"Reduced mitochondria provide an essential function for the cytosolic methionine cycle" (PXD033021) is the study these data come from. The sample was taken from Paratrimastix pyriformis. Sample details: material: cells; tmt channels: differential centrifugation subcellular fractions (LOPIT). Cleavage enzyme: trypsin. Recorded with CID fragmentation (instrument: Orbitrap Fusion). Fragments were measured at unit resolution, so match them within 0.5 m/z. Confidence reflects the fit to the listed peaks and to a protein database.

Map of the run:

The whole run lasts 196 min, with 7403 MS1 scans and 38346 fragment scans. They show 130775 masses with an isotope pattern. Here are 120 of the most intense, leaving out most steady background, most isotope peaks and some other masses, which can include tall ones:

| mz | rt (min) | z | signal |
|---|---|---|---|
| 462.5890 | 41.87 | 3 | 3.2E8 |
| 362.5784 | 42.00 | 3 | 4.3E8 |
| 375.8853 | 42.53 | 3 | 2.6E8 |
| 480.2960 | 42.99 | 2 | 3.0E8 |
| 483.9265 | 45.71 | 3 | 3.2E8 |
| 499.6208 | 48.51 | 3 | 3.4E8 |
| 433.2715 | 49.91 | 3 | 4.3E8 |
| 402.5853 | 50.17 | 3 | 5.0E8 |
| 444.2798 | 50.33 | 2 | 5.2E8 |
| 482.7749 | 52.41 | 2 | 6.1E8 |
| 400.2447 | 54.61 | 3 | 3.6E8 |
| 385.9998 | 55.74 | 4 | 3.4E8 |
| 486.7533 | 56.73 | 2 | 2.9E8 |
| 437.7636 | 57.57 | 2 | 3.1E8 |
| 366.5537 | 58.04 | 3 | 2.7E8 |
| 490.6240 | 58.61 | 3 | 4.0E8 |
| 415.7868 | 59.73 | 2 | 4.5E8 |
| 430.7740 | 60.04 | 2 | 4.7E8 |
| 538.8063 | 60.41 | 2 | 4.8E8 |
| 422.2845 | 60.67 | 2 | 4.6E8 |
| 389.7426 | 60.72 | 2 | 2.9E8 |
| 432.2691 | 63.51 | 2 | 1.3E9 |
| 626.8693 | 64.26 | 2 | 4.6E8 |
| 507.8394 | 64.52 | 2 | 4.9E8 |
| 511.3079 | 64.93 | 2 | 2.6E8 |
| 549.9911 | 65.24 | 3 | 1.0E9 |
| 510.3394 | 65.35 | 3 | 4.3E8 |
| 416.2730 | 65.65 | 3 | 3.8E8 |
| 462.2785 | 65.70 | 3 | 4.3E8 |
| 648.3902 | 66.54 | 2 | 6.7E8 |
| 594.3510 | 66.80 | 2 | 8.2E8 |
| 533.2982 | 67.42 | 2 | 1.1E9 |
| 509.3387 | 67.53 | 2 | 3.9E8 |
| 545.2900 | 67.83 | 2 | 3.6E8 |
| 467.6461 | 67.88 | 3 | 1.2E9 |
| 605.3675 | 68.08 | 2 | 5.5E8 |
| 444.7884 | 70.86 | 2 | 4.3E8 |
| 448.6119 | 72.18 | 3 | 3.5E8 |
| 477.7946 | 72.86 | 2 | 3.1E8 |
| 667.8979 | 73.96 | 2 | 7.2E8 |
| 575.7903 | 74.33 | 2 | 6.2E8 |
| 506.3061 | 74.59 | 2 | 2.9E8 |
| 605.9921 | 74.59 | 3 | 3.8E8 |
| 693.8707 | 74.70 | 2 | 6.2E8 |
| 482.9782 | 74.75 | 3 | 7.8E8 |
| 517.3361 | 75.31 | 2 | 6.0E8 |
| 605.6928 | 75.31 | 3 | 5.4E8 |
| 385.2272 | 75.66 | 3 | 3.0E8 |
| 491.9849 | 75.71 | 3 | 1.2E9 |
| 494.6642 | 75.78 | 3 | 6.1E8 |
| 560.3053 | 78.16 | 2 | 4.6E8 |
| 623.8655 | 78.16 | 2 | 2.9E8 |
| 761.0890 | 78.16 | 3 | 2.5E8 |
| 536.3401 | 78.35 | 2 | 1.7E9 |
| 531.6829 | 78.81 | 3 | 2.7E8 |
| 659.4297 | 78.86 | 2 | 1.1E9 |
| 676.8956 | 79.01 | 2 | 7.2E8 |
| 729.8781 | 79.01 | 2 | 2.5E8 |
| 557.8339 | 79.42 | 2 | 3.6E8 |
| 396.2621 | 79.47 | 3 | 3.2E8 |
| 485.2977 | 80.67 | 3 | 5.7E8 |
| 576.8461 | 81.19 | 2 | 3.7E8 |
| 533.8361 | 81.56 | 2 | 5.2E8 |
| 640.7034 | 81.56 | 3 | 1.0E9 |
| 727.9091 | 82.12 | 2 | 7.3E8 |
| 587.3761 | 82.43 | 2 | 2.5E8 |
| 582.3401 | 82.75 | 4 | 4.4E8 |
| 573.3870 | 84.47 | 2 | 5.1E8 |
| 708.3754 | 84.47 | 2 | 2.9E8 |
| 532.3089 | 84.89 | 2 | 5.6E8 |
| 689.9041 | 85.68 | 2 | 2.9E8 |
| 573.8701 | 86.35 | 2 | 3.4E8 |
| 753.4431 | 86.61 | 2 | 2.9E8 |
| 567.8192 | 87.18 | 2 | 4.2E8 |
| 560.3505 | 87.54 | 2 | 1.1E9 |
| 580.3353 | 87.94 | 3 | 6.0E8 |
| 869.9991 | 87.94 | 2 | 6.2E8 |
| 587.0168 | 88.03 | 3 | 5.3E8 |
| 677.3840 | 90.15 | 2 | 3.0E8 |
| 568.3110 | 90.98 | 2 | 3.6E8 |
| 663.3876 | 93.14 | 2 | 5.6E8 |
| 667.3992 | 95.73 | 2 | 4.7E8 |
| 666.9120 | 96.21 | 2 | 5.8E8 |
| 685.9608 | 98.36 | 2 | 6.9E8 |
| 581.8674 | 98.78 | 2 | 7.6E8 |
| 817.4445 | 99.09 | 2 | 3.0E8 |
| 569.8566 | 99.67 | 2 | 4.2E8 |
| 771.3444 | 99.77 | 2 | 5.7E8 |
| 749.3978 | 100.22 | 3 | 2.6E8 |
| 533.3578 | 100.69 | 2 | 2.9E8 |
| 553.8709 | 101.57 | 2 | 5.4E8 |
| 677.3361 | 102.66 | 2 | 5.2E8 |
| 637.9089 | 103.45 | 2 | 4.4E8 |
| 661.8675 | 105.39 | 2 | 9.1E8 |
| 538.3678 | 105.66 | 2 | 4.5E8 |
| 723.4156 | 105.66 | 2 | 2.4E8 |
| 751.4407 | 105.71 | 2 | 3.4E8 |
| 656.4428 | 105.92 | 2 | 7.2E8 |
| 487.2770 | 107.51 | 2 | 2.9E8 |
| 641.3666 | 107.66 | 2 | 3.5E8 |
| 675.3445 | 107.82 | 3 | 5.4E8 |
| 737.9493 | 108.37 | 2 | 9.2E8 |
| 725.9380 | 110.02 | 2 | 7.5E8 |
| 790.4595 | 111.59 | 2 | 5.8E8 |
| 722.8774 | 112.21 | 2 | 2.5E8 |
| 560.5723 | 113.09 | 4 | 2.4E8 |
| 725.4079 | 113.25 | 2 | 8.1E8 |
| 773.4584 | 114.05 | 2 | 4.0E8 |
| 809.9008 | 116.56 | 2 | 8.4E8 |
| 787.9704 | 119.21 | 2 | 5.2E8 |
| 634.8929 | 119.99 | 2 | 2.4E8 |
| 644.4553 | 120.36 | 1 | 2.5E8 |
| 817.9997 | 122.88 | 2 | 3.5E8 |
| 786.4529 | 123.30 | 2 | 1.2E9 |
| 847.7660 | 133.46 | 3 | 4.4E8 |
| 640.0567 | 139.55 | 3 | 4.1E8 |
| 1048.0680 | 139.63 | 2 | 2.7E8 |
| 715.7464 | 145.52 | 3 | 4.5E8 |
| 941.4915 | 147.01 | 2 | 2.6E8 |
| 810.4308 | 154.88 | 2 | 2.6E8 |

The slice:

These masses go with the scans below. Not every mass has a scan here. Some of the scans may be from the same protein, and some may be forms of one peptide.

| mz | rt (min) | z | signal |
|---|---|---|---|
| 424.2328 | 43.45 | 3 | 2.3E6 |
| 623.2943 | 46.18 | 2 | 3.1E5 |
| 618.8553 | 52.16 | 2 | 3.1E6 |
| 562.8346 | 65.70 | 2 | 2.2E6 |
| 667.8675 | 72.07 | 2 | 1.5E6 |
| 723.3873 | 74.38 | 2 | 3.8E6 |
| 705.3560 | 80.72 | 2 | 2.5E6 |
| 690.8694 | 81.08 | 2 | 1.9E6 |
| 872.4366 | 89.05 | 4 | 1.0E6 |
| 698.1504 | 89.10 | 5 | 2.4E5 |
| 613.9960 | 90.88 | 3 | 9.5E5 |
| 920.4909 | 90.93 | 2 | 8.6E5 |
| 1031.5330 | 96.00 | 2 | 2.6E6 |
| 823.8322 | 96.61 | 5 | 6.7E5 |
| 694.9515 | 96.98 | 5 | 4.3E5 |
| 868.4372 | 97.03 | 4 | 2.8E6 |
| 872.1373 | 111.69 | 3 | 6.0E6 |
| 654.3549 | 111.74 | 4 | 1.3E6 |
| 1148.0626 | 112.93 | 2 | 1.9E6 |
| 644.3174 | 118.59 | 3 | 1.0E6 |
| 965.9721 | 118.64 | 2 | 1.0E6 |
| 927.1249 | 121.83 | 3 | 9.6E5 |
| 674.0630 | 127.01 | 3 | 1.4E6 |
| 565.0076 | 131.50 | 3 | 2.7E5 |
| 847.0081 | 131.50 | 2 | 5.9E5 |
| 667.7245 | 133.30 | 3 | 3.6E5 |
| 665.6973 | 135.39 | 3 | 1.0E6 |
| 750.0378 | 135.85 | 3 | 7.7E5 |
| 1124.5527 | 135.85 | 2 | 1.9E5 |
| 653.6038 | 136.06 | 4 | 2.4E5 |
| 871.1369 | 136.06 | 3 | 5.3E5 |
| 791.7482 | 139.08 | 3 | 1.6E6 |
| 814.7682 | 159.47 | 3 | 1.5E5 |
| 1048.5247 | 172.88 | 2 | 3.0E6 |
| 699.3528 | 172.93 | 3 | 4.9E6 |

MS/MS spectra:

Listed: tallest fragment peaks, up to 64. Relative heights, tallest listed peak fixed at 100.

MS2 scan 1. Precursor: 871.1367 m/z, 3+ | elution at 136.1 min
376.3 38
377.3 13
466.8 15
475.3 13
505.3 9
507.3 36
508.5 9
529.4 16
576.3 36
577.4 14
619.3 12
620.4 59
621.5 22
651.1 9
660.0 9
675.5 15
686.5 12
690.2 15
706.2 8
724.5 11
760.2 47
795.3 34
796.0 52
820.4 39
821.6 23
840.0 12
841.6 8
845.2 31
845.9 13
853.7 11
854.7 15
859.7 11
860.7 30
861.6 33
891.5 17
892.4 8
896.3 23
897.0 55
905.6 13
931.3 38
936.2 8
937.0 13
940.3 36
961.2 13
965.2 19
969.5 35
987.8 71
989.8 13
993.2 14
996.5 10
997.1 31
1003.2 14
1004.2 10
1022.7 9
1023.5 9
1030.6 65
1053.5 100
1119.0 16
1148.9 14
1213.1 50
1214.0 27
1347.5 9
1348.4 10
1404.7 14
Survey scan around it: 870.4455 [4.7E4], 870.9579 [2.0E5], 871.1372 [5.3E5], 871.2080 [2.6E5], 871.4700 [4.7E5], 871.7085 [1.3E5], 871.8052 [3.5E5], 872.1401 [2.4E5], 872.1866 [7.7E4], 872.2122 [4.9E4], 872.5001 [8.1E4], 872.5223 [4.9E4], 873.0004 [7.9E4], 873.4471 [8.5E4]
Labelled peaks: 376.3 y(1) | 507.3 y(2) | 620.4 y(3) | 820.4 y(5) | 891.5 y(6) | 1022.7 y(7) | 466.8 b(4)++ | 660.0 b(8)++ | 760.2 b(10)++ | 795.3 b(11)++ | 860.7 b(12)++ | 896.3 b(13)++ | 940.3 b(14)++ | 996.5 b(15)++ | 1053.5 b(16)++ | 1119.0 b(17)++ | 686.5 b(9)-H2O++ | 377.3 y(1) iso1 | 621.5 y(3) iso1 | 892.4 y(6) iso1
Sequences that fit:
  [TMT6plex]-K[TMT6plex]DDDGELSAEAMASILMK[TMT6plex]	0.99

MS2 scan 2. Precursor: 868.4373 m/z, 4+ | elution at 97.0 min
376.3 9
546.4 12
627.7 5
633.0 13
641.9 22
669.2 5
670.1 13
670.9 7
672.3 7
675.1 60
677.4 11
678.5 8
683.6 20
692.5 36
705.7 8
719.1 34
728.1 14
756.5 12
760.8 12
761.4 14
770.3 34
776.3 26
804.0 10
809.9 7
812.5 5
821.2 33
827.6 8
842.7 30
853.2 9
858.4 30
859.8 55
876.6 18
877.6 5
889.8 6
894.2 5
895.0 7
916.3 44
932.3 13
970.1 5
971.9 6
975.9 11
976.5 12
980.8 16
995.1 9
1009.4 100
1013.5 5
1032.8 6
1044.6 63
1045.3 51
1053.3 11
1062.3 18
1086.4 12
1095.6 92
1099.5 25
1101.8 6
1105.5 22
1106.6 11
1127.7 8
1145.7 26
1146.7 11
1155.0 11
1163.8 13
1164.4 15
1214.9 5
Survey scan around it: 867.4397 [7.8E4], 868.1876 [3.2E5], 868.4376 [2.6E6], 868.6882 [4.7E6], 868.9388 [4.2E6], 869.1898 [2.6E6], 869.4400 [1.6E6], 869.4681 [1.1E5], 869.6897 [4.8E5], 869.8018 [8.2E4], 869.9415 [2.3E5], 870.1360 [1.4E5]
Labelled peaks: 376.3 y(1) | 546.4 y(3) | 677.4 y(4) | 876.6 y(6) | 675.1 y(8)++ | 842.7 y(11)++ | 916.3 y(12)++ | 980.8 y(13)++ | 1009.4 y(14)++ | 1095.6 y(16)++ | 1163.8 y(17)++ | 776.3 y(17)+++ | 809.9 y(18)+++ | 672.3 b(4) | 858.4 b(6) | 1145.7 b(8) | 641.9 b(9)++ | 692.5 b(10)++ | 728.1 b(11)++ | 756.5 b(12)++ | 821.2 b(13)++ | 1062.3 b(17)++ | 932.3 b(21)+++ | 995.1 b(23)+++ | 1086.4 y(16)-H2O++ | 1127.7 b(8)-H2O | 1044.6 b(7) or y(15)++ | 877.6 y(6) iso1 | 1146.7 b(8) iso1
Sequences that fit:
  [TMT6plex]-GEQQGEWTHTAGEFYGDK[TMT6plex]DAQMGIK[TMT6plex]	0.99

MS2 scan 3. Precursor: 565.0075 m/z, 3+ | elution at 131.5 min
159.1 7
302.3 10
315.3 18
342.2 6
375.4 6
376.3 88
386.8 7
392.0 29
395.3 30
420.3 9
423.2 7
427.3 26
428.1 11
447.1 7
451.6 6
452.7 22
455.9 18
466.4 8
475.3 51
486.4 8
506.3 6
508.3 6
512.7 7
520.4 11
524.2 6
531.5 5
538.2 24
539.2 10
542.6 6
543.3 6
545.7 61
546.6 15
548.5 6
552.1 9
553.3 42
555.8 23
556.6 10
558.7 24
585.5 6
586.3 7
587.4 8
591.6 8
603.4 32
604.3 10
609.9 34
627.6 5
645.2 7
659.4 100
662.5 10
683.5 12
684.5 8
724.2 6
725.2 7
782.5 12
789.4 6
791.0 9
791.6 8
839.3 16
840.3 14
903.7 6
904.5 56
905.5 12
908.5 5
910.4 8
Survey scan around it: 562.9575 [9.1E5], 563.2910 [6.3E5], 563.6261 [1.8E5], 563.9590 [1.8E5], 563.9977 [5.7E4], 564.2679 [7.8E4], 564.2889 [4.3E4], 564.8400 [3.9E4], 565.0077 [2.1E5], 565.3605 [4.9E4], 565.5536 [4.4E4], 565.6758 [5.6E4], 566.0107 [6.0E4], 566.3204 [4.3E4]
Labelled peaks: 376.3 y(1) | 475.3 y(2) | 603.4 y(3) | 302.3 y(3)++ | 789.4 y(4) | 395.3 y(4)++ | 662.5 b(4) | 791.6 b(5) | 904.5 b(6) | 452.7 b(6)++ | 545.7 b(7)++ | 609.9 b(8)++ | 659.4 b(9)++ | 586.3 y(3)-NH3 | 159.1 immonium W | 604.3 y(3) iso1 | 905.5 b(6) iso1
Sequences that fit:
  [TMT6plex]-YVGIEIWQVK[TMT6plex]	0.99

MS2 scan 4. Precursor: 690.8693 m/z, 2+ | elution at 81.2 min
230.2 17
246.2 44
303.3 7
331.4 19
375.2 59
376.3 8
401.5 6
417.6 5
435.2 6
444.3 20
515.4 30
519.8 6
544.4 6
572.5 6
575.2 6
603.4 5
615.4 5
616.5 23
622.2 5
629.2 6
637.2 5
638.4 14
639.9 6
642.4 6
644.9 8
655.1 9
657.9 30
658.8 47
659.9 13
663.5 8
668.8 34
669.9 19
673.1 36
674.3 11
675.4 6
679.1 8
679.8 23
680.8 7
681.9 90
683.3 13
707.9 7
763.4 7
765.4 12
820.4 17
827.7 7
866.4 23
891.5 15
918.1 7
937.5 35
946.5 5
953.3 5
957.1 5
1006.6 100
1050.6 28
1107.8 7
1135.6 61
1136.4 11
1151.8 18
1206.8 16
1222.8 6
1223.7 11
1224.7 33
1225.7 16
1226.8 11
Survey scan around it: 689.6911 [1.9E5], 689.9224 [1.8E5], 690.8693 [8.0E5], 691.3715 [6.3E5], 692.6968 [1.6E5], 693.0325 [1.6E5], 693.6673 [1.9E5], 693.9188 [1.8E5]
Labelled peaks: 246.2 y(2) | 375.2 y(3) | 765.4 y(7) | 866.4 y(8) | 937.5 y(9) | 1050.6 y(10) | 331.4 b(1) | 444.3 b(2) | 515.4 b(3) | 616.5 b(4) | 820.4 b(6) | 891.5 b(7) | 1006.6 b(8) | 1135.6 b(9) | 1206.8 b(10) | 544.4 y(5)-NH3 | 303.3 a(1) | 681.9 precursor-H2O++ | 376.3 y(3) iso1
Sequences that fit:
  [TMT6plex]-TLATGFADQ[Deamidated]AR	0.99

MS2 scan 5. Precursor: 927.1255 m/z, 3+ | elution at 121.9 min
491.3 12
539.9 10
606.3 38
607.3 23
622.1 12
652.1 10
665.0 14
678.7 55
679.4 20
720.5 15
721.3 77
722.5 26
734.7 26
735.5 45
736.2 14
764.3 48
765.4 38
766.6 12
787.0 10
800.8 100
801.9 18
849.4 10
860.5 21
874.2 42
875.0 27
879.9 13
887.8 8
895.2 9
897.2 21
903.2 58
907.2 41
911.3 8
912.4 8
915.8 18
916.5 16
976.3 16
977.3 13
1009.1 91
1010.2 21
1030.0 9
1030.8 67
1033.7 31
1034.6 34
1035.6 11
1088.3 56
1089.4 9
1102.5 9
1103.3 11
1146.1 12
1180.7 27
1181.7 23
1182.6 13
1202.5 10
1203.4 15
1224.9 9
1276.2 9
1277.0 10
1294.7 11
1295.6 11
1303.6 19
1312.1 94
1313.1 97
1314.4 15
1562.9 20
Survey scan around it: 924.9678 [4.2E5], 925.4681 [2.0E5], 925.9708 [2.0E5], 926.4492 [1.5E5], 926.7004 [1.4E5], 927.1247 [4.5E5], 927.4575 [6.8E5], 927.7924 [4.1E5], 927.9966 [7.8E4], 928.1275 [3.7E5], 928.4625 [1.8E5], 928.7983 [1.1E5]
Labelled peaks: 764.3 y(7) | 976.3 y(9) | 1033.7 y(10) | 1180.7 y(11) | 1030.0 y(16)++ | 1202.5 y(20)++ | 606.3 b(4) | 721.3 b(5) | 539.9 b(6)++ | 678.7 b(8)++ | 800.8 b(10)++ | 874.2 b(11)++ | 491.3 y(5) or b(3) | 722.5 b(5) iso1 | 1181.7 y(11) iso1
Sequences that fit:
  [TMT6plex]-FGGDDK[TMT6plex]YNIMFGPDIC[Carbamidomethyl]GTGTR	0.99

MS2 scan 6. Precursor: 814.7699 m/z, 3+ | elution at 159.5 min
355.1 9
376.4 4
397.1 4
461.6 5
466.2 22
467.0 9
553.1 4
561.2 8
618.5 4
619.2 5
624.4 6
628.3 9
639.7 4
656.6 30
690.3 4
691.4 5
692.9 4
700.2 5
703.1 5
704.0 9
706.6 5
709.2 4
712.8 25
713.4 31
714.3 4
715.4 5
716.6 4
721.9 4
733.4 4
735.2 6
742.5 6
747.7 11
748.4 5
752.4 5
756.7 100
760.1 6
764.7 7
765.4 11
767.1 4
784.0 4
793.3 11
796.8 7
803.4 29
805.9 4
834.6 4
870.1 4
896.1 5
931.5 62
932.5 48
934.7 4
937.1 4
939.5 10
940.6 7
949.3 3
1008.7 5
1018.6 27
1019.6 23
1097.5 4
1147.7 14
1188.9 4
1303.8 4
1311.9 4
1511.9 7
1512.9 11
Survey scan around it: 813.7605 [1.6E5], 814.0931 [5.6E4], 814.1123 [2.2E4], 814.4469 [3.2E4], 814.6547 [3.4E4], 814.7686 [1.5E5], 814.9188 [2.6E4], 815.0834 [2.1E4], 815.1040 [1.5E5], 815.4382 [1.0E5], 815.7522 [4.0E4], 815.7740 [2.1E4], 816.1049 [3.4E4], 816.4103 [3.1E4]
Labelled peaks: 466.2 y(4) | 624.4 y(6) | 834.6 y(8) | 931.5 y(9) | 1018.6 y(10) | 1303.8 y(13) | 752.4 y(15)++ | 691.4 b(4) | 939.5 b(6) | 656.6 b(10)++ | 712.8 b(11)++ | 1511.9 b(12) | 756.7 b(12)++ | 704.0 b(11)-H2O++ | 747.7 b(12)-H2O++
Sequences that fit:
  [TMT6plex]-VFSQTFSLDGLSPPLASSFGR	0.99

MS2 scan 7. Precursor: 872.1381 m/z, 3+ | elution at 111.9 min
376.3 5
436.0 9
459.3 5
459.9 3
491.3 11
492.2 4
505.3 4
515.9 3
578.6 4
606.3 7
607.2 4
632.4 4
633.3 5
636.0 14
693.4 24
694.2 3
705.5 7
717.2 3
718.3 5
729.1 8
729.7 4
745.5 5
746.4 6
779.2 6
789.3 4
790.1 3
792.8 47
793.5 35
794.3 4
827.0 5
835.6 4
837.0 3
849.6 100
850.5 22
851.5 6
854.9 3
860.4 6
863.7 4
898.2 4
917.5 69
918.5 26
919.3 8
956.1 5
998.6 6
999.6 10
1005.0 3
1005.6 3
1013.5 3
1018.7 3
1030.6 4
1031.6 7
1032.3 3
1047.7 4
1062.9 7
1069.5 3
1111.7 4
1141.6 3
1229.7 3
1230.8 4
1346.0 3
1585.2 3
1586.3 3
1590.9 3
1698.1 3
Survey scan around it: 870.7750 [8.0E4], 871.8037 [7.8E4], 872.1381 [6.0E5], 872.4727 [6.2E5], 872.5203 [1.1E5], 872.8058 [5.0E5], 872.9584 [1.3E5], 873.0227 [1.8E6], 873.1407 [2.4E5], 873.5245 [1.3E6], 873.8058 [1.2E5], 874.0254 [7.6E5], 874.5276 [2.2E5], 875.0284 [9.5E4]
Labelled peaks: 376.3 y(1) | 491.3 y(2) | 705.5 y(4) | 917.5 y(6) | 459.3 y(6)++ | 1030.6 y(7) | 515.9 y(7)++ | 1229.7 y(9) | 436.0 b(4)++ | 578.6 b(6)++ | 636.0 b(7)++ | 693.4 b(8)++ | 729.1 b(9)++ | 792.8 b(10)++ | 1698.1 b(11) | 849.6 b(11)++ | 898.2 b(12)++ | 1005.0 b(14)++ | 492.2 y(2) iso1 | 918.5 y(6) iso1
Sequences that fit:
  [TMT6plex]-K[TMT6plex]PADWVDDAQIPDVN[Deamidated]DK[TMT6plex]	0.98

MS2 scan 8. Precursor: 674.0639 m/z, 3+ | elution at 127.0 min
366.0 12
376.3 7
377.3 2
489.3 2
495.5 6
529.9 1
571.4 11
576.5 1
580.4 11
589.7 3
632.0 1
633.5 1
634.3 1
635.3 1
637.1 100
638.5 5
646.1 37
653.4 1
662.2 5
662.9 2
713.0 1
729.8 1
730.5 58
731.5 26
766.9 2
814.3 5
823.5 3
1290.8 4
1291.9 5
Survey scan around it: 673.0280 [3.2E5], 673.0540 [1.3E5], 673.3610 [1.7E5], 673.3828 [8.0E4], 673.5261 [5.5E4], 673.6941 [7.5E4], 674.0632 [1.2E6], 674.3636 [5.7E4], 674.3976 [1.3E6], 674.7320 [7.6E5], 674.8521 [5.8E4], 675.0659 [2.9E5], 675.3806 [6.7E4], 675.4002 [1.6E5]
Labelled peaks: 376.3 y(1) | 489.3 y(2) | 633.5 y(4) | 730.5 y(5) | 366.0 y(5)++ | 495.5 b(7)++ | 589.7 b(9)++ | 1290.8 b(10) | 646.1 b(10)++ | 580.4 b(9)-H2O++ | 637.1 b(10)-H2O++ | 377.3 y(1) iso1 | 731.5 y(5) iso1
Sequences that fit:
  [TMT6plex]-AYPESLVSTIPGSLK[TMT6plex]	0.90

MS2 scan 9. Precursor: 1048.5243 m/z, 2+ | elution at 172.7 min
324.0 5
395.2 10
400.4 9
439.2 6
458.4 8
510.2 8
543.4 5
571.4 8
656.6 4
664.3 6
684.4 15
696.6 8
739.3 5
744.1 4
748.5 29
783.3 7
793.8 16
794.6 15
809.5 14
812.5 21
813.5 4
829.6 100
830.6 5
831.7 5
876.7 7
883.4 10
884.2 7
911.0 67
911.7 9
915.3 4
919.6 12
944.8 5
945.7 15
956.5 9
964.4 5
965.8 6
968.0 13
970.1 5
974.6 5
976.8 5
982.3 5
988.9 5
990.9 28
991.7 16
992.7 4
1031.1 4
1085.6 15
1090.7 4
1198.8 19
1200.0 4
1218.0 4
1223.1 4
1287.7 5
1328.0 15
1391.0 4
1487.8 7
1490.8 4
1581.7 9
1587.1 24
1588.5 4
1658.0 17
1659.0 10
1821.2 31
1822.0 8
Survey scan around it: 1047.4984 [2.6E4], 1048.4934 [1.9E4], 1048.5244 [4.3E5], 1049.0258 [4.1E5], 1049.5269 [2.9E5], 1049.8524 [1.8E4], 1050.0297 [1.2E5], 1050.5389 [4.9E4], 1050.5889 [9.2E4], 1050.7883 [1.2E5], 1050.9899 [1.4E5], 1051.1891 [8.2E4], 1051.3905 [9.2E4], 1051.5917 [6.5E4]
Labelled peaks: 439.2 y(3) | 510.2 y(4) | 1287.7 y(10) | 400.4 b(2) | 696.6 b(6) | 809.5 b(7) | 956.5 b(8) | 1085.6 b(9) | 1198.8 b(10) | 1328.0 b(11) | 1487.8 b(12) | 1587.1 b(13) | 1658.0 b(14) | 1821.2 b(15) | 1581.7 y(14)-H2O | 1200.0 b(10) iso1 | 1659.0 b(14) iso1 | 1822.0 b(15) iso1
Sequences that fit:
  [TMT6plex]-GLPAGAIFEIEC[Carbamidomethyl]VAYC[Carbamidomethyl]P	0.99

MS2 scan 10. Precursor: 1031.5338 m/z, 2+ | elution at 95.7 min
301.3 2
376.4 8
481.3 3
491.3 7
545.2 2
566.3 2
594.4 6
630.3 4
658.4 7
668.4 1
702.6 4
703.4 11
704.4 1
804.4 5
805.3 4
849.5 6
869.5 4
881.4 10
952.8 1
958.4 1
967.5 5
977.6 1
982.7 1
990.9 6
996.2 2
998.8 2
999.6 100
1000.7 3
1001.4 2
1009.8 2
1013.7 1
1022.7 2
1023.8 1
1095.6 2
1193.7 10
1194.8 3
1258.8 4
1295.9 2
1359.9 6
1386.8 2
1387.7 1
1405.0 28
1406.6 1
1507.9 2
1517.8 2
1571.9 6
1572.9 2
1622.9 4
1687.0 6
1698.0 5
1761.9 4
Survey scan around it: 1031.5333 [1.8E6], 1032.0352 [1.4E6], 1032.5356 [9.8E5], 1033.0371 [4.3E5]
Labelled peaks: 376.4 y(1) | 491.3 y(2) | 703.4 y(4) | 804.4 y(5) | 967.5 y(6) | 1193.7 y(8) | 1405.0 y(10) | 1761.9 y(13) | 881.4 y(13)++ | 301.3 b(1) | 545.2 b(3) | 658.4 b(4) | 869.5 b(6) | 1095.6 b(8) | 1258.8 b(9) | 1359.9 b(10) | 1571.9 b(12) | 1687.0 b(13) | 1386.8 y(10)-H2O | 704.4 y(4) iso1 | 1194.8 y(8) iso1 | 1572.9 b(12) iso1
Sequences that fit:
  [TMT6plex]-APM[Oxidation]IPNPEYTPDDK[TMT6plex]	0.99

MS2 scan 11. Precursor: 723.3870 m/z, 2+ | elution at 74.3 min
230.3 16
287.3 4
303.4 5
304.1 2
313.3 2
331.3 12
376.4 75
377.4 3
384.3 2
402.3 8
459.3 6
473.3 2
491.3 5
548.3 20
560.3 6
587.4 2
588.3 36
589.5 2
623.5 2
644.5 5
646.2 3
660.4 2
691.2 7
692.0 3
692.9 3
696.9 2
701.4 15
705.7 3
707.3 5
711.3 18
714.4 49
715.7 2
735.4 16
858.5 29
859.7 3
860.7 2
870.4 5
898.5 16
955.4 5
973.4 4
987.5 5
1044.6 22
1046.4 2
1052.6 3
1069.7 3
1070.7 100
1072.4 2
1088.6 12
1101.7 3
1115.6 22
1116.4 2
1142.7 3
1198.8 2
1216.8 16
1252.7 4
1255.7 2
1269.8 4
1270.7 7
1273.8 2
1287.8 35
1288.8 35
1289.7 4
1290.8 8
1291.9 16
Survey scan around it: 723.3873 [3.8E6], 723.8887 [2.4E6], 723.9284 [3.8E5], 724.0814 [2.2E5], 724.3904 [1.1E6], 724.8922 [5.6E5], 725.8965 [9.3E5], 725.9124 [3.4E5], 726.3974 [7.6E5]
Labelled peaks: 376.4 y(1) | 491.3 y(2) | 548.3 y(3) | 711.3 y(4) | 858.5 y(5) | 987.5 y(6) | 1044.6 y(7) | 1115.6 y(8) | 331.3 b(1) | 402.3 b(2) | 459.3 b(3) | 588.3 b(4) | 735.4 b(5) | 898.5 b(6) | 955.4 b(7) | 1070.7 b(8) | 473.3 y(2)-H2O | 384.3 b(2)-H2O | 1052.6 b(8)-H2O | 303.4 a(1) | 560.3 a(4) | 707.3 a(5) | 714.4 precursor-H2O++ | 377.4 y(1) iso1 | 589.5 b(4) iso1 | 1116.4 y(8) iso1
Sequences that fit:
  [TMT6plex]-TAGEFYGDK[TMT6plex]	0.99

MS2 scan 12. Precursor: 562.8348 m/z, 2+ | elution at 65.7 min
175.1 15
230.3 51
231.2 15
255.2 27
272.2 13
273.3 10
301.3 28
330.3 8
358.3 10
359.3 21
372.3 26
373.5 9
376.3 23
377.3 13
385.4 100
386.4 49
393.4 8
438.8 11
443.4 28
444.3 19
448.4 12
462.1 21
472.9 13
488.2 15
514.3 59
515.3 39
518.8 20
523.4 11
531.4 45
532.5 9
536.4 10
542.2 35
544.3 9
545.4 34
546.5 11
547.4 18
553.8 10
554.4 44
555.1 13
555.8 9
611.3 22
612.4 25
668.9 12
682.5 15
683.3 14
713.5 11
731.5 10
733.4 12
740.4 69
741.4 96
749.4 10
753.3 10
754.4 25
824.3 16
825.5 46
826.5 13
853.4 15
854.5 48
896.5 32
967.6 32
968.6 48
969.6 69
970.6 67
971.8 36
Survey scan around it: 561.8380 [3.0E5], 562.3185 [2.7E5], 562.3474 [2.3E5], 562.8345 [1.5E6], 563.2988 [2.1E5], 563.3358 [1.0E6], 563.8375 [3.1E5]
Labelled peaks: 175.1 y(1) | 272.2 y(2) | 385.4 y(3) | 514.3 y(4) | 682.5 y(6) | 753.3 y(7) | 301.3 b(1) | 372.3 b(2) | 443.4 b(3) | 740.4 b(6) | 853.4 b(7) | 255.2 y(2)-NH3 | 611.3 y(5) or b(5) | 553.8 precursor-H2O++
Sequences that fit:
  [TMT6plex]-AAAAPELPR	0.99

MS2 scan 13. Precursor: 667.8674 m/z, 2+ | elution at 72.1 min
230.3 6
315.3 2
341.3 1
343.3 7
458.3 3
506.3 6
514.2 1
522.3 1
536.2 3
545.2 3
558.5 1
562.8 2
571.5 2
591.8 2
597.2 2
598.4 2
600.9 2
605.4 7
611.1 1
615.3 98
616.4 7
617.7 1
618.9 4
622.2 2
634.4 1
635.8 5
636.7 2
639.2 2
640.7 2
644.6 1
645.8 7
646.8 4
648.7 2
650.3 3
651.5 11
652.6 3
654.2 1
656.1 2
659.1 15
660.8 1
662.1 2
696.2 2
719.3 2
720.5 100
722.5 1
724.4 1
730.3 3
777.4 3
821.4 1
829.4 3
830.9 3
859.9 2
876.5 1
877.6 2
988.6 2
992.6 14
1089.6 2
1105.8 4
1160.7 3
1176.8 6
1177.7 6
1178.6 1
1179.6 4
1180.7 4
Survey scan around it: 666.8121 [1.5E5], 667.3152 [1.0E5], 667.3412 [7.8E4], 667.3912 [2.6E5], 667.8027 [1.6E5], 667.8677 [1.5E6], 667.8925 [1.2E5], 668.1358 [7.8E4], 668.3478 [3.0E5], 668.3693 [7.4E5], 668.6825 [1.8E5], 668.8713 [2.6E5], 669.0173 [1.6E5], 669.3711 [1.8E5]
Labelled peaks: 615.3 y(6) | 730.3 y(7) | 829.4 y(8) | 992.6 y(9) | 343.3 b(1) | 506.3 b(2) | 605.4 b(3) | 720.5 b(4) | 777.4 b(5) | 988.6 b(7) | 1089.6 b(8) | 1160.7 b(9) | 598.4 y(6)-NH3 | 315.3 a(1) | 659.1 precursor-H2O++ | 616.4 y(6) iso1
Sequences that fit:
  [TMT6plex]-LYVDGPNTAR	0.99

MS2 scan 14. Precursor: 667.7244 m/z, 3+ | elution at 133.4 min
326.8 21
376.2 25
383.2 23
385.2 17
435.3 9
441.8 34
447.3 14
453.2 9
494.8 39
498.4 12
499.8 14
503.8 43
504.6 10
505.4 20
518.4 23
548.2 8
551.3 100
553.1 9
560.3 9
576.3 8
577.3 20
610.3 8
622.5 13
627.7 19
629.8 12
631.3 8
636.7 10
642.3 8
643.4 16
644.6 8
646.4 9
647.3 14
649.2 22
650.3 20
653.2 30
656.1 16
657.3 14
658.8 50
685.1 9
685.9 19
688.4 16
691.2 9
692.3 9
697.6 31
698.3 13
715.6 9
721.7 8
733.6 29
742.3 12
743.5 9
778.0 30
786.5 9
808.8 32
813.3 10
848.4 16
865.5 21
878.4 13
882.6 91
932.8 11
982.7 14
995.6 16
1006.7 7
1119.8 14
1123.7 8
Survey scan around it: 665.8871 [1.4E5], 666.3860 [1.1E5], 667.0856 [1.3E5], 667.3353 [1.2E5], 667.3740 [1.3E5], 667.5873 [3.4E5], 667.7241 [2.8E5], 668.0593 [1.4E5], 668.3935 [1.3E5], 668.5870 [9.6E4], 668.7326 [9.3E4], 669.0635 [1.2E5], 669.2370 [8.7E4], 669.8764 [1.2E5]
Labelled peaks: 385.2 y(3) | 882.6 y(8) | 441.8 y(8)++ | 995.6 y(9) | 1006.7 b(7) | 503.8 b(7)++ | 1119.8 b(8) | 560.3 b(8)++ | 808.8 b(13)++ | 646.4 b(4)-H2O | 498.4 y(4) or y(9)++ | 551.3 y(5)-H2O or b(8)-H2O++ | 865.5 b(14)++ or y(8)-NH3
Sequences that fit:
  [TMT6plex]-YVATQLTLPESAILPR	0.90

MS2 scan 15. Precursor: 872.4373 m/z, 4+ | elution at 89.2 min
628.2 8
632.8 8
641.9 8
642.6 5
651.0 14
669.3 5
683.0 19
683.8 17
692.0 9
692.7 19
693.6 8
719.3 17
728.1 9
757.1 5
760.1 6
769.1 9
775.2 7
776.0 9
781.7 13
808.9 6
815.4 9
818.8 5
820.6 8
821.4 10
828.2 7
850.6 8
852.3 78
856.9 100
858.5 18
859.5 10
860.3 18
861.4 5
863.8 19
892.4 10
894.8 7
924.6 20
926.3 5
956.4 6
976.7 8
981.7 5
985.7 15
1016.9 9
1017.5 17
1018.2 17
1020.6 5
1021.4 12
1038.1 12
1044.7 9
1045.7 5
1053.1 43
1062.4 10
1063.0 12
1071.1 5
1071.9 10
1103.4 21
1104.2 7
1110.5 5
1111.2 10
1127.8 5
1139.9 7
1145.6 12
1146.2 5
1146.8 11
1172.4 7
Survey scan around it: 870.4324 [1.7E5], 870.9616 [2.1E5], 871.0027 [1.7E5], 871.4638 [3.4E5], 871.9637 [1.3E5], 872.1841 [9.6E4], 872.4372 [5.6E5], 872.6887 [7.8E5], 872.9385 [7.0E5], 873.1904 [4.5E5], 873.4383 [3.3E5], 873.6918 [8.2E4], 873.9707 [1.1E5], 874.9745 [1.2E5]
Against scan 2, the neutral mass is about 16.00 Da heavier. The peaks in common include scan 2's b(6), b(8), b(9)++ and b(11)++. Shifted by that mass, divided by the ion's charge: that scan's y(6) to 892.4, y(14)++ to 1016.9, y(16)++ to 1103.4.
Labelled peaks: 821.4 y(5) | 892.4 y(6) | 769.1 y(10)++ | 1016.9 y(14)++ | 1103.4 y(16)++ | 858.5 b(6) | 1145.6 b(8) | 641.9 b(9)++ | 728.1 b(11)++ | 859.5 b(6) iso1
Sequences that fit:
  [TMT6plex]-GEQQGEWTHTAGEFYGDK[TMT6plex]DAQM[Oxidation]GIK[TMT6plex]	0.99

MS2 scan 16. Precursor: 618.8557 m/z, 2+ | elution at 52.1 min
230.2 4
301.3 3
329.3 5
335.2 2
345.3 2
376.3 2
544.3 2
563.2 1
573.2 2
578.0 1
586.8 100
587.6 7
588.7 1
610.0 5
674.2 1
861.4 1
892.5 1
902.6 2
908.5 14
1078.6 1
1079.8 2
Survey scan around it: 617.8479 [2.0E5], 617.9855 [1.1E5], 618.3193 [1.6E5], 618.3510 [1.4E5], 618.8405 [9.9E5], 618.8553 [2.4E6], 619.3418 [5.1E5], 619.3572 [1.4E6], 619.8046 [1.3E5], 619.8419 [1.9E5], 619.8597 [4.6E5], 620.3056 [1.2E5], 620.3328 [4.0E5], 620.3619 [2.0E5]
Labelled peaks: 376.3 y(1) | 345.3 b(1) | 544.3 b(3) | 861.4 b(6) | 610.0 precursor-H2O++
Sequences that fit:
  [TMT6plex]-DAQM[Oxidation]GIK[TMT6plex]	0.90

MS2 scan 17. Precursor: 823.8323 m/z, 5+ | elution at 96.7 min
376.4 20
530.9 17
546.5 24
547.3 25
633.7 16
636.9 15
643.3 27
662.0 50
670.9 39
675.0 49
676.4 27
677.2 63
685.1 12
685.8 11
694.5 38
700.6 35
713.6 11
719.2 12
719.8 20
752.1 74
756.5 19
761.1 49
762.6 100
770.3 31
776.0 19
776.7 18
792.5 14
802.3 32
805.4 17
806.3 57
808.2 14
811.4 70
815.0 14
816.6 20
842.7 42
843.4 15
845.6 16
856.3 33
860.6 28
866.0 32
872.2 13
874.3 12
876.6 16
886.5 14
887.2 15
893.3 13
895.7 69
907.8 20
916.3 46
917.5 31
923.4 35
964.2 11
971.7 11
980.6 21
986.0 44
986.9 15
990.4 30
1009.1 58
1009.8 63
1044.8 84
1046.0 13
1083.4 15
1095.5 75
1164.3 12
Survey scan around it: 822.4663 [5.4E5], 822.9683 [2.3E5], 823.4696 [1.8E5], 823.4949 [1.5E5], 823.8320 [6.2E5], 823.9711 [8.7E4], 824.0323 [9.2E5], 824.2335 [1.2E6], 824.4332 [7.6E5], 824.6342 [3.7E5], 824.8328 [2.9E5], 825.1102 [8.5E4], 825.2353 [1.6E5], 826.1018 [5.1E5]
Compared with scan 2, this peptide measures about 644.41 Da heavier. Shared peaks include scan 2's y(1), y(3), y(6), y(8)++, y(11)++, y(13)++, y(14)++ and y(16)++. Moved by the same mass, divided by the ion's charge: that scan's b(9)++ to 964.2 (b(13)++ here).
Labelled peaks: 376.4 y(1) | 546.5 y(3) | 805.4 y(5) | 876.6 y(6) | 675.0 y(8)++ | 761.1 y(10)++ | 842.7 y(11)++ | 980.6 y(13)++ | 1009.1 y(14)++ | 1044.8 y(15)++ | 1095.5 y(16)++ | 530.9 b(6)++ | 752.1 b(10)++ | 895.7 b(12)++ | 964.2 b(13)++ | 700.6 b(15)+++ | 762.6 b(17)+++ | 923.4 b(21)+++ | 677.2 y(4) or b(14)+++
Sequences that fit:
  [TMT6plex]-SSLK[TMT6plex]GEQQGEWTHTAGEFYGDK[TMT6plex]DAQMGIK[TMT6plex]	0.99

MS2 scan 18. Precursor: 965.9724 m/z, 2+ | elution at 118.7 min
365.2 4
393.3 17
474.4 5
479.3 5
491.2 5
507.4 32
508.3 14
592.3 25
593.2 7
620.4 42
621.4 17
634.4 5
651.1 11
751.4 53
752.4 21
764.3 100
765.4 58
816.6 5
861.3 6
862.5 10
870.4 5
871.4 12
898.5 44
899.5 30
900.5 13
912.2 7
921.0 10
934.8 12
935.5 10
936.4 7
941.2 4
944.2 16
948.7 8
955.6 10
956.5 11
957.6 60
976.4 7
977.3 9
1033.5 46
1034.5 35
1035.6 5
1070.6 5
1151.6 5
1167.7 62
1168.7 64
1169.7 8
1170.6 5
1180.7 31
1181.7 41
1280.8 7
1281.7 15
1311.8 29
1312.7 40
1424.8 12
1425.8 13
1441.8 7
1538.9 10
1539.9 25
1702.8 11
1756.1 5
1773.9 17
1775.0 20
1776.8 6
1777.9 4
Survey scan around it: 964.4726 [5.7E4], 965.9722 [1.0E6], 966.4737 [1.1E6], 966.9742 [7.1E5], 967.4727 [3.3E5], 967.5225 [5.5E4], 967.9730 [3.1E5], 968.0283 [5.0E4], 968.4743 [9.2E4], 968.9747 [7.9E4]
Relative to scan 5, this peptide measures about 848.42 Da lighter. Shared peaks include that scan's y(7), y(9), y(10) and y(11).
Labelled peaks: 491.2 y(5) | 651.1 y(6) | 764.3 y(7) | 976.4 y(9) | 1033.5 y(10) | 1180.7 y(11) | 1311.8 y(12) | 1424.8 y(13) | 1538.9 y(14) | 393.3 b(1) | 507.4 b(2) | 620.4 b(3) | 751.4 b(4) | 898.5 b(5) | 955.6 b(6) | 1167.7 b(8) | 1280.8 b(9) | 474.4 y(5)-NH3 | 634.4 y(6)-NH3 | 861.3 y(8)-H2O | 862.5 y(8)-NH3 | 365.2 a(1) | 479.3 a(2) | 592.3 a(3) | 870.4 a(5) | 508.3 b(2) iso1 | 621.4 b(3) iso1 | 752.4 b(4) iso1 | 765.4 y(7) iso1 | 899.5 b(5) iso1 | 1034.5 y(10) iso1
Sequences that fit:
  [TMT6plex]-YNIMFGPDIC[Carbamidomethyl]GTGTR	0.99

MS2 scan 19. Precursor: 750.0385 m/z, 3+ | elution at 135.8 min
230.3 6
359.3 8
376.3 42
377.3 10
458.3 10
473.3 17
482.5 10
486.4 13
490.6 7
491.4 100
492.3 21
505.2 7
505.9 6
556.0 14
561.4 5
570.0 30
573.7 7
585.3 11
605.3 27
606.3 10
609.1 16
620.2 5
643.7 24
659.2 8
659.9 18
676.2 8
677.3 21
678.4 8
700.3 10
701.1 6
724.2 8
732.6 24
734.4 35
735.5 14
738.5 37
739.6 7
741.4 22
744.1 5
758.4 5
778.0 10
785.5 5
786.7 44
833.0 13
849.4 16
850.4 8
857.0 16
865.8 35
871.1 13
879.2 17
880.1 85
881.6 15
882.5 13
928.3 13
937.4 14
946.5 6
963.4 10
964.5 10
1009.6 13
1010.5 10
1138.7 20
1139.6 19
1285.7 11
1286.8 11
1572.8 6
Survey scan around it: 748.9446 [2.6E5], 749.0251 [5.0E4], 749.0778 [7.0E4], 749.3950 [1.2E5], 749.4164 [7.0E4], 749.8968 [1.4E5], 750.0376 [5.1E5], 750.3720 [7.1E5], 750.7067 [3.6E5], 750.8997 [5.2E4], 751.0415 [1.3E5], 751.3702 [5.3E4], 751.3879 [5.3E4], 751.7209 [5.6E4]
Labelled peaks: 376.3 y(1) | 491.4 y(2) | 677.3 y(3) | 734.4 y(4) | 849.4 y(5) | 963.4 y(6) | 482.5 y(6)++ | 556.0 y(7)++ | 620.2 y(8)++ | 458.3 b(2) | 605.3 b(3) | 1009.6 b(6) | 505.2 b(6)++ | 1138.7 b(7) | 570.0 b(7)++ | 1285.7 b(8) | 643.7 b(8)++ | 700.3 b(9)++ | 786.7 b(11)++ | 473.3 y(2)-H2O | 946.5 y(6)-NH3 | 744.1 precursor-H2O+++ | 377.3 y(1) iso1 | 492.3 y(2) iso1 | 606.3 b(3) iso1 | 678.4 y(3) iso1 | 735.5 y(4) iso1 | 850.4 y(5) iso1 | 1010.5 b(6) iso1 | 1286.8 b(8) iso1
Sequences that fit:
  [TMT6plex]-EVFFQEEFNDGWDK[TMT6plex]	0.99

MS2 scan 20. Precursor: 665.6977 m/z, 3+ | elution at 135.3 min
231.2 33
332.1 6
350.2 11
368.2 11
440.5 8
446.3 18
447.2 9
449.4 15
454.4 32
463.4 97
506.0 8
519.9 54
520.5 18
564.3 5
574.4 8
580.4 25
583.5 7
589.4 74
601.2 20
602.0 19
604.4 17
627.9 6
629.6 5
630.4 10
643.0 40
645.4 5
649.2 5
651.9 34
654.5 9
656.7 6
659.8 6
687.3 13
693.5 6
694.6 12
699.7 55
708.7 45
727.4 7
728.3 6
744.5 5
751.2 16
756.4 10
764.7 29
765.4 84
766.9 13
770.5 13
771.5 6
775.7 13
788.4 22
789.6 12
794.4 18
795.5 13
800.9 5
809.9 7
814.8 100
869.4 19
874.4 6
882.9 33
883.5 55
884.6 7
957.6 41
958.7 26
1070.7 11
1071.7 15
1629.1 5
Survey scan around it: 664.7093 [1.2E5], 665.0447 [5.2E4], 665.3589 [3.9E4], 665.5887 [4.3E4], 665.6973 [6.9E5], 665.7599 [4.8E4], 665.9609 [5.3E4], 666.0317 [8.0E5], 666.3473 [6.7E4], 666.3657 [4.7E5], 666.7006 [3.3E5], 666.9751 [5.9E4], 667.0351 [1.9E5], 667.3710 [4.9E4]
Labelled peaks: 231.2 y(2) | 368.2 y(3) | 580.4 y(5) | 693.5 y(6) | 794.4 y(7) | 957.6 y(8) | 1070.7 y(9) | 604.4 y(10)++ | 775.7 y(13)++ | 446.3 b(2) | 574.4 b(3) | 687.3 b(4) | 788.4 b(5) | 463.4 b(6)++ | 519.9 b(7)++ | 601.2 b(8)++ | 651.9 b(9)++ | 708.7 b(10)++ | 765.4 b(11)++ | 814.8 b(12)++ | 882.9 b(13)++ | 589.4 b(13)+++ | 350.2 y(3)-H2O | 770.5 b(5)-H2O | 643.0 b(9)-H2O++ | 699.7 b(10)-H2O++ | 766.9 y(13)-NH3++ or y(13)-H2O++ | 659.8 precursor-H2O+++ | 789.6 b(5) iso1 | 958.7 y(8) iso1
Sequences that fit:
  [TMT6plex]-TDQLTHLYTLIVHPD	0.99

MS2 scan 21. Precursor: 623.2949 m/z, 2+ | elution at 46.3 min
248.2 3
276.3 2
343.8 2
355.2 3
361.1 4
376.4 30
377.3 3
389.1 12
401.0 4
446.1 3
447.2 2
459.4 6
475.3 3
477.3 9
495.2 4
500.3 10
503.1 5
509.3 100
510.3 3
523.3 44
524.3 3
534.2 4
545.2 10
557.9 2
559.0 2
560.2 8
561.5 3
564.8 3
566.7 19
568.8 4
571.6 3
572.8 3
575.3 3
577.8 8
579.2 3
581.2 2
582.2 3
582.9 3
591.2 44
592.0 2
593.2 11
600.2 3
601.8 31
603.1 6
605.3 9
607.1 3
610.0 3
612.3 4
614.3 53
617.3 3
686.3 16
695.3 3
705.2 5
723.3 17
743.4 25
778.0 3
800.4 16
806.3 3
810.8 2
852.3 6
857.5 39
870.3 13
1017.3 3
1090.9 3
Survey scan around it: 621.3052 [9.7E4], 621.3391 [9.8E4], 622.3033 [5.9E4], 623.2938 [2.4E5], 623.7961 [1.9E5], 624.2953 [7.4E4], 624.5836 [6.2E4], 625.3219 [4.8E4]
Labelled peaks: 376.4 y(1) | 523.3 y(2) | 686.3 y(3) | 743.4 y(4) | 800.4 y(5) | 857.5 y(6) | 509.3 y(7)++ | 566.7 y(8)++ | 389.1 b(3) | 446.1 b(4) | 560.2 b(6) | 723.3 b(7) | 870.3 b(8) | 705.2 b(7)-H2O | 852.3 b(8)-H2O | 361.1 a(3) | 695.3 a(7) | 614.3 precursor-H2O++ | 377.3 y(1) iso1 | 524.3 y(2) iso1
Sequences that fit:
  IDC[Carbamidomethyl]GGGYM[Oxidation]K[TMT6plex]	0.99

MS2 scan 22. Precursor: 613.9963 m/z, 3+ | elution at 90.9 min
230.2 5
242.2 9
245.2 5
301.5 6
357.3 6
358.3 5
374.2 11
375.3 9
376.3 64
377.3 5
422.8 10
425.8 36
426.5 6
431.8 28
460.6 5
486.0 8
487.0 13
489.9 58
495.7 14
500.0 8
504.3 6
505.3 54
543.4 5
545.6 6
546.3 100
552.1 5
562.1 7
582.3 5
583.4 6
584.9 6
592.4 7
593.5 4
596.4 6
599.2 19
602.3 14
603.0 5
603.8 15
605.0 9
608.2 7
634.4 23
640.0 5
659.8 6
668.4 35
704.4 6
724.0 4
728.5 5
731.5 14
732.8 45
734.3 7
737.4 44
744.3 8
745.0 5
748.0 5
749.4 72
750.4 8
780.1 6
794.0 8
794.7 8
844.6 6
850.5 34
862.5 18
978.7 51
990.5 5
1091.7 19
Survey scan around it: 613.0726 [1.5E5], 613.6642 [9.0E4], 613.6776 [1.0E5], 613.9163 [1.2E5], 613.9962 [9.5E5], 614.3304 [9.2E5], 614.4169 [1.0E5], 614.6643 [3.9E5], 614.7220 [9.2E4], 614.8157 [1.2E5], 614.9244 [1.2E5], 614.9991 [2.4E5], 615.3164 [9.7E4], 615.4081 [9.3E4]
Labelled peaks: 376.3 y(1) | 505.3 y(2) | 634.4 y(3) | 749.4 y(4) | 862.5 y(5) | 431.8 y(5)++ | 990.5 y(6) | 495.7 y(6)++ | 737.4 b(4) | 850.5 b(5) | 425.8 b(5)++ | 489.9 b(6)++ | 1091.7 b(7) | 546.3 b(7)++ | 603.8 b(8)++ | 668.4 b(9)++ | 732.8 b(10)++ | 731.5 y(4)-H2O | 422.8 y(5)-H2O++ | 487.0 y(6)-H2O++ | 724.0 b(10)-H2O++ | 377.3 y(1) iso1 | 750.4 y(4) iso1
Sequences that fit:
  [TMT6plex]-NTYEIQIDEEK[TMT6plex]	0.99

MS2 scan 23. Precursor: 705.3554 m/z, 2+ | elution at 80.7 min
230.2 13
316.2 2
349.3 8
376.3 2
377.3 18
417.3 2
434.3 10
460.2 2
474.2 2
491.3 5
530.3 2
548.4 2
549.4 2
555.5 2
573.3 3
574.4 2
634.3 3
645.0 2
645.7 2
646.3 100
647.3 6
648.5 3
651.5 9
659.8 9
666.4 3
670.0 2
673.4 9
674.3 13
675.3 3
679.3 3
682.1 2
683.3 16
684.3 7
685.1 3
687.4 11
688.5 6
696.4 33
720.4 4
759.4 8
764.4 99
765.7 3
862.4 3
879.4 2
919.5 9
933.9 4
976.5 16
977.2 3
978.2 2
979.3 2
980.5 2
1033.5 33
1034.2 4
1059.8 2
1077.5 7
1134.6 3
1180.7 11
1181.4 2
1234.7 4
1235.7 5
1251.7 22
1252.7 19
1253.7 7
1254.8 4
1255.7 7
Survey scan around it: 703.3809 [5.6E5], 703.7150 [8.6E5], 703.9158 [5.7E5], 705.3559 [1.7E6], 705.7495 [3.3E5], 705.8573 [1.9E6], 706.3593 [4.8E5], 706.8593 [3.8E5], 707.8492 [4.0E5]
Compared with scan 18, this peptide measures about 521.23 Da lighter. Shared peaks include scan 18's y(5), y(6), y(7) and y(10). Shifted by that mass: scan 18's b(5) to 377.3 (b(1) here), b(8) to 646.3 (b(4) here), b(9) to 759.4 (b(5) here).
Labelled peaks: 491.3 y(5) | 651.5 y(6) | 764.4 y(7) | 879.4 y(8) | 1033.5 y(10) | 377.3 b(1) | 646.3 b(4) | 759.4 b(5) | 919.5 b(6) | 1077.5 b(8) | 1134.6 b(9) | 1235.7 b(10) | 316.2 y(3)-NH3 | 474.2 y(5)-NH3 | 634.3 y(6)-NH3 | 862.4 y(8)-NH3 | 349.3 a(1) | 434.3 b(2) or y(4) | 976.5 y(9) or b(7) | 696.4 precursor-H2O++ | 647.3 b(4) iso1
Sequences that fit:
  [TMT6plex]-FGPDIC[Carbamidomethyl]GTGTR	0.99

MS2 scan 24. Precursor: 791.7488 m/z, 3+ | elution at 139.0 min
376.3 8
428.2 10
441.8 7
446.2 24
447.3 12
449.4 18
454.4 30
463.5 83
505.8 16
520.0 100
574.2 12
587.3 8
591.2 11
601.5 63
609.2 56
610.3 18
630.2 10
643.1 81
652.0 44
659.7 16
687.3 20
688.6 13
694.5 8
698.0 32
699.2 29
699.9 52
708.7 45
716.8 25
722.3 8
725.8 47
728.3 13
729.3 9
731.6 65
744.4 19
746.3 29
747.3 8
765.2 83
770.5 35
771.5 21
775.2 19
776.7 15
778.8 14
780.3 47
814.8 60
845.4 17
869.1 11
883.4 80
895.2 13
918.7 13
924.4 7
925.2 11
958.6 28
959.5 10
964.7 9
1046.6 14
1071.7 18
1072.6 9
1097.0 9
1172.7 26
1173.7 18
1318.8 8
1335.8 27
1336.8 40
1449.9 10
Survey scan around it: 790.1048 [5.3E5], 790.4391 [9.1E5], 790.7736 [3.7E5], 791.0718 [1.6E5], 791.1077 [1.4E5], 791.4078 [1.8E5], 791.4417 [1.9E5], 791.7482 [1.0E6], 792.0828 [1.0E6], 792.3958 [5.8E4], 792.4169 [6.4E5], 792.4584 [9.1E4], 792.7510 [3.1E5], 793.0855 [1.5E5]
Against scan 20, this peptide measures about 378.15 Da heavier. The peaks in common include that scan's b(6)++, b(7)++, b(8)++, b(9)++, b(10)++, b(11)++, b(12)++ and b(13)++. Moved by the same mass: scan 20's y(2) to 609.2 (y(5) here), y(3) to 746.3 (y(6) here), y(5) to 958.6 (y(8) here), y(6) to 1071.7 (y(9) here), y(7) to 1172.7 (y(10) here).
Labelled peaks: 609.2 y(5) | 746.3 y(6) | 845.4 y(7) | 958.6 y(8) | 1071.7 y(9) | 1172.7 y(10) | 1335.8 y(11) | 964.7 y(16)++ | 446.2 b(2) | 574.2 b(3) | 687.3 b(4) | 463.5 b(6)++ | 520.0 b(7)++ | 601.5 b(8)++ | 652.0 b(9)++ | 708.7 b(10)++ | 765.2 b(11)++ | 814.8 b(12)++ | 883.4 b(13)++ | 698.0 b(16)+++ | 1097.0 b(17)++ | 731.6 b(17)+++ | 591.2 y(5)-H2O | 728.3 y(6)-H2O | 1318.8 y(11)-NH3 | 770.5 b(5)-H2O | 643.1 b(9)-H2O++ | 610.3 y(5) iso1 | 747.3 y(6) iso1 | 959.5 y(8) iso1 | 1072.6 y(9) iso1 | 1173.7 y(10) iso1
Sequences that fit:
  [TMT6plex]-TDQLTHLYTLIVHPDNTY	0.99

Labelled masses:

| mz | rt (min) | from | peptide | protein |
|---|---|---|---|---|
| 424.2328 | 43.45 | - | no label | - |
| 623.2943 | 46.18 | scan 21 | IDC[Carbamidomethyl]GGGYM[Oxidation]K[TMT6plex] | Calnexin 1 (A0ABQ8UFE8) |
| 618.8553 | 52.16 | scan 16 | [TMT6plex]-DAQM[Oxidation]GIK[TMT6plex] | Calnexin 1 (A0ABQ8UFE8) |
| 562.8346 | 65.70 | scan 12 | [TMT6plex]-AAAAPELPR | Phosphatidylinositol 3-kinase 1 (A0ABQ8UWS0) |
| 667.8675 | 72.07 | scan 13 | [TMT6plex]-LYVDGPNTAR | Transmembrane protein 62 (A0ABQ8U1Y3) |
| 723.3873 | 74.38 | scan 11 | [TMT6plex]-TAGEFYGDK[TMT6plex] | Calnexin 1 (A0ABQ8UFE8) |
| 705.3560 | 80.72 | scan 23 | [TMT6plex]-FGPDIC[Carbamidomethyl]GTGTR | Calnexin 1 (A0ABQ8UFE8) |
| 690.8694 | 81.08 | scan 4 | [TMT6plex]-TLATGFADQ[Deamidated]AR | RidA family protein (A0ABQ8UC34) |
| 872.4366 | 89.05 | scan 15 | [TMT6plex]-GEQQGEWTHTAGEFYGDK[TMT6plex]DAQM[Oxidation]GIK[TMT6plex] | Calnexin 1 (A0ABQ8UFE8) |
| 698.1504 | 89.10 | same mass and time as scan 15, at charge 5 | [TMT6plex]-GEQQGEWTHTAGEFYGDK[TMT6plex]DAQM[Oxidation]GIK[TMT6plex] | Calnexin 1 (A0ABQ8UFE8) |
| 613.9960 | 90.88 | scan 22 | [TMT6plex]-NTYEIQIDEEK[TMT6plex] | Calnexin 1 (A0ABQ8UFE8) |
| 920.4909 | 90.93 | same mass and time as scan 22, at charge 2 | [TMT6plex]-NTYEIQIDEEK[TMT6plex] | Calnexin 1 (A0ABQ8UFE8) |
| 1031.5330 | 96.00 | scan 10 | [TMT6plex]-APM[Oxidation]IPNPEYTPDDK[TMT6plex] | Calnexin 1 (A0ABQ8UFE8) |
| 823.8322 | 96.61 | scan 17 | [TMT6plex]-SSLK[TMT6plex]GEQQGEWTHTAGEFYGDK[TMT6plex]DAQMGIK[TMT6plex] | Calnexin 1 (A0ABQ8UFE8) |
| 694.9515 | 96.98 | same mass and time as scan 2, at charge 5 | [TMT6plex]-GEQQGEWTHTAGEFYGDK[TMT6plex]DAQMGIK[TMT6plex] | Calnexin 1 (A0ABQ8UFE8) |
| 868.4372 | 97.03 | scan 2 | [TMT6plex]-GEQQGEWTHTAGEFYGDK[TMT6plex]DAQMGIK[TMT6plex] | Calnexin 1 (A0ABQ8UFE8) |
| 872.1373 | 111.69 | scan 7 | [TMT6plex]-K[TMT6plex]PADWVDDAQIPDVN[Deamidated]DK[TMT6plex] | Calnexin 1 (A0ABQ8UFE8) |
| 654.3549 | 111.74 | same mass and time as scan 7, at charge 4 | [TMT6plex]-K[TMT6plex]PADWVDDAQIPDVN[Deamidated]DK[TMT6plex] | Calnexin 1 (A0ABQ8UFE8) |
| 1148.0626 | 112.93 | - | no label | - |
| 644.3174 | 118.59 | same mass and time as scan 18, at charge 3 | [TMT6plex]-YNIMFGPDIC[Carbamidomethyl]GTGTR | Calnexin 1 (A0ABQ8UFE8) |
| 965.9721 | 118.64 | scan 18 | [TMT6plex]-YNIMFGPDIC[Carbamidomethyl]GTGTR | Calnexin 1 (A0ABQ8UFE8) |
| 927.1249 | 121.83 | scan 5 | [TMT6plex]-FGGDDK[TMT6plex]YNIMFGPDIC[Carbamidomethyl]GTGTR | Calnexin 1 (A0ABQ8UFE8) |
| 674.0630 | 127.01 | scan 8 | [TMT6plex]-AYPESLVSTIPGSLK[TMT6plex] | Transmembrane protein 62 (A0ABQ8U1Y3) |
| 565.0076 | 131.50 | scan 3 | [TMT6plex]-YVGIEIWQVK[TMT6plex] | Calnexin 1 (A0ABQ8UFE8) |
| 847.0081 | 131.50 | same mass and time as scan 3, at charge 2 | [TMT6plex]-YVGIEIWQVK[TMT6plex] | Calnexin 1 (A0ABQ8UFE8) |
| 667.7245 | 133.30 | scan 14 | [TMT6plex]-YVATQLTLPESAILPR | Phosphatidylinositol 3-kinase 1 (A0ABQ8UWS0) |
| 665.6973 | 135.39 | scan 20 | [TMT6plex]-TDQLTHLYTLIVHPD | Calnexin 1 (A0ABQ8UFE8) |
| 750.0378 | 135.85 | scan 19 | [TMT6plex]-EVFFQEEFNDGWDK[TMT6plex] | Calnexin 1 (A0ABQ8UFE8) |
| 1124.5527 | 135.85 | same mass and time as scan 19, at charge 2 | [TMT6plex]-EVFFQEEFNDGWDK[TMT6plex] | Calnexin 1 (A0ABQ8UFE8) |
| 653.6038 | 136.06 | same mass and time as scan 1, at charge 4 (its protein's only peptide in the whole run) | [TMT6plex]-K[TMT6plex]DDDGELSAEAMASILMK[TMT6plex] | U4/U6.U5 tri-snRNP-associated protein 3 (A0ABQ8UAN6) (rests on one peptide) |
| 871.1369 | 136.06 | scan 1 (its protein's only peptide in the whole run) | [TMT6plex]-K[TMT6plex]DDDGELSAEAMASILMK[TMT6plex] | U4/U6.U5 tri-snRNP-associated protein 3 (A0ABQ8UAN6) (rests on one peptide) |
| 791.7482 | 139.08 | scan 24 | [TMT6plex]-TDQLTHLYTLIVHPDNTY | Calnexin 1 (A0ABQ8UFE8) |
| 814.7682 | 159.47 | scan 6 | [TMT6plex]-VFSQTFSLDGLSPPLASSFGR | Transmembrane protein 62 (A0ABQ8U1Y3) |
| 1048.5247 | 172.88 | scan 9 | [TMT6plex]-GLPAGAIFEIEC[Carbamidomethyl]VAYC[Carbamidomethyl]P | RidA family protein (A0ABQ8UC34) |
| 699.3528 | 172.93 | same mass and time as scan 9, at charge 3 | [TMT6plex]-GLPAGAIFEIEC[Carbamidomethyl]VAYC[Carbamidomethyl]P | RidA family protein (A0ABQ8UC34) |

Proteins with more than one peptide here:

- Scans 2, 3, 5, 7, 10, 11, 15, 16, 17, 18, 19, 20, 21, 22, 23 and 24: 15 peptides of Calnexin 1 (PAPYR_8154, A0ABQ8UFE8). These scans cover residues 59-72, 77-105, 142-150, 161-181, 204-229, 254-270, 330-343 and 352-361 of its 877 residues.
- Scans 4 and 9: 2 peptides of RidA family protein (PAPYR_7862, A0ABQ8UC34). These scans cover residues 37-47 and 105-121 of its 121 residues.
- Scans 6, 8 and 13: 3 peptides of Transmembrane protein 62 (PAPYR_12401, A0ABQ8U1Y3). These scans cover residues 247-261 and 495-525 of its 825 residues.
- Scans 12 and 14: 2 peptides of Phosphatidylinositol 3-kinase 1 (PAPYR_272, A0ABQ8UWS0). These scans cover residues 828-843 and 964-972 of its 1939 residues.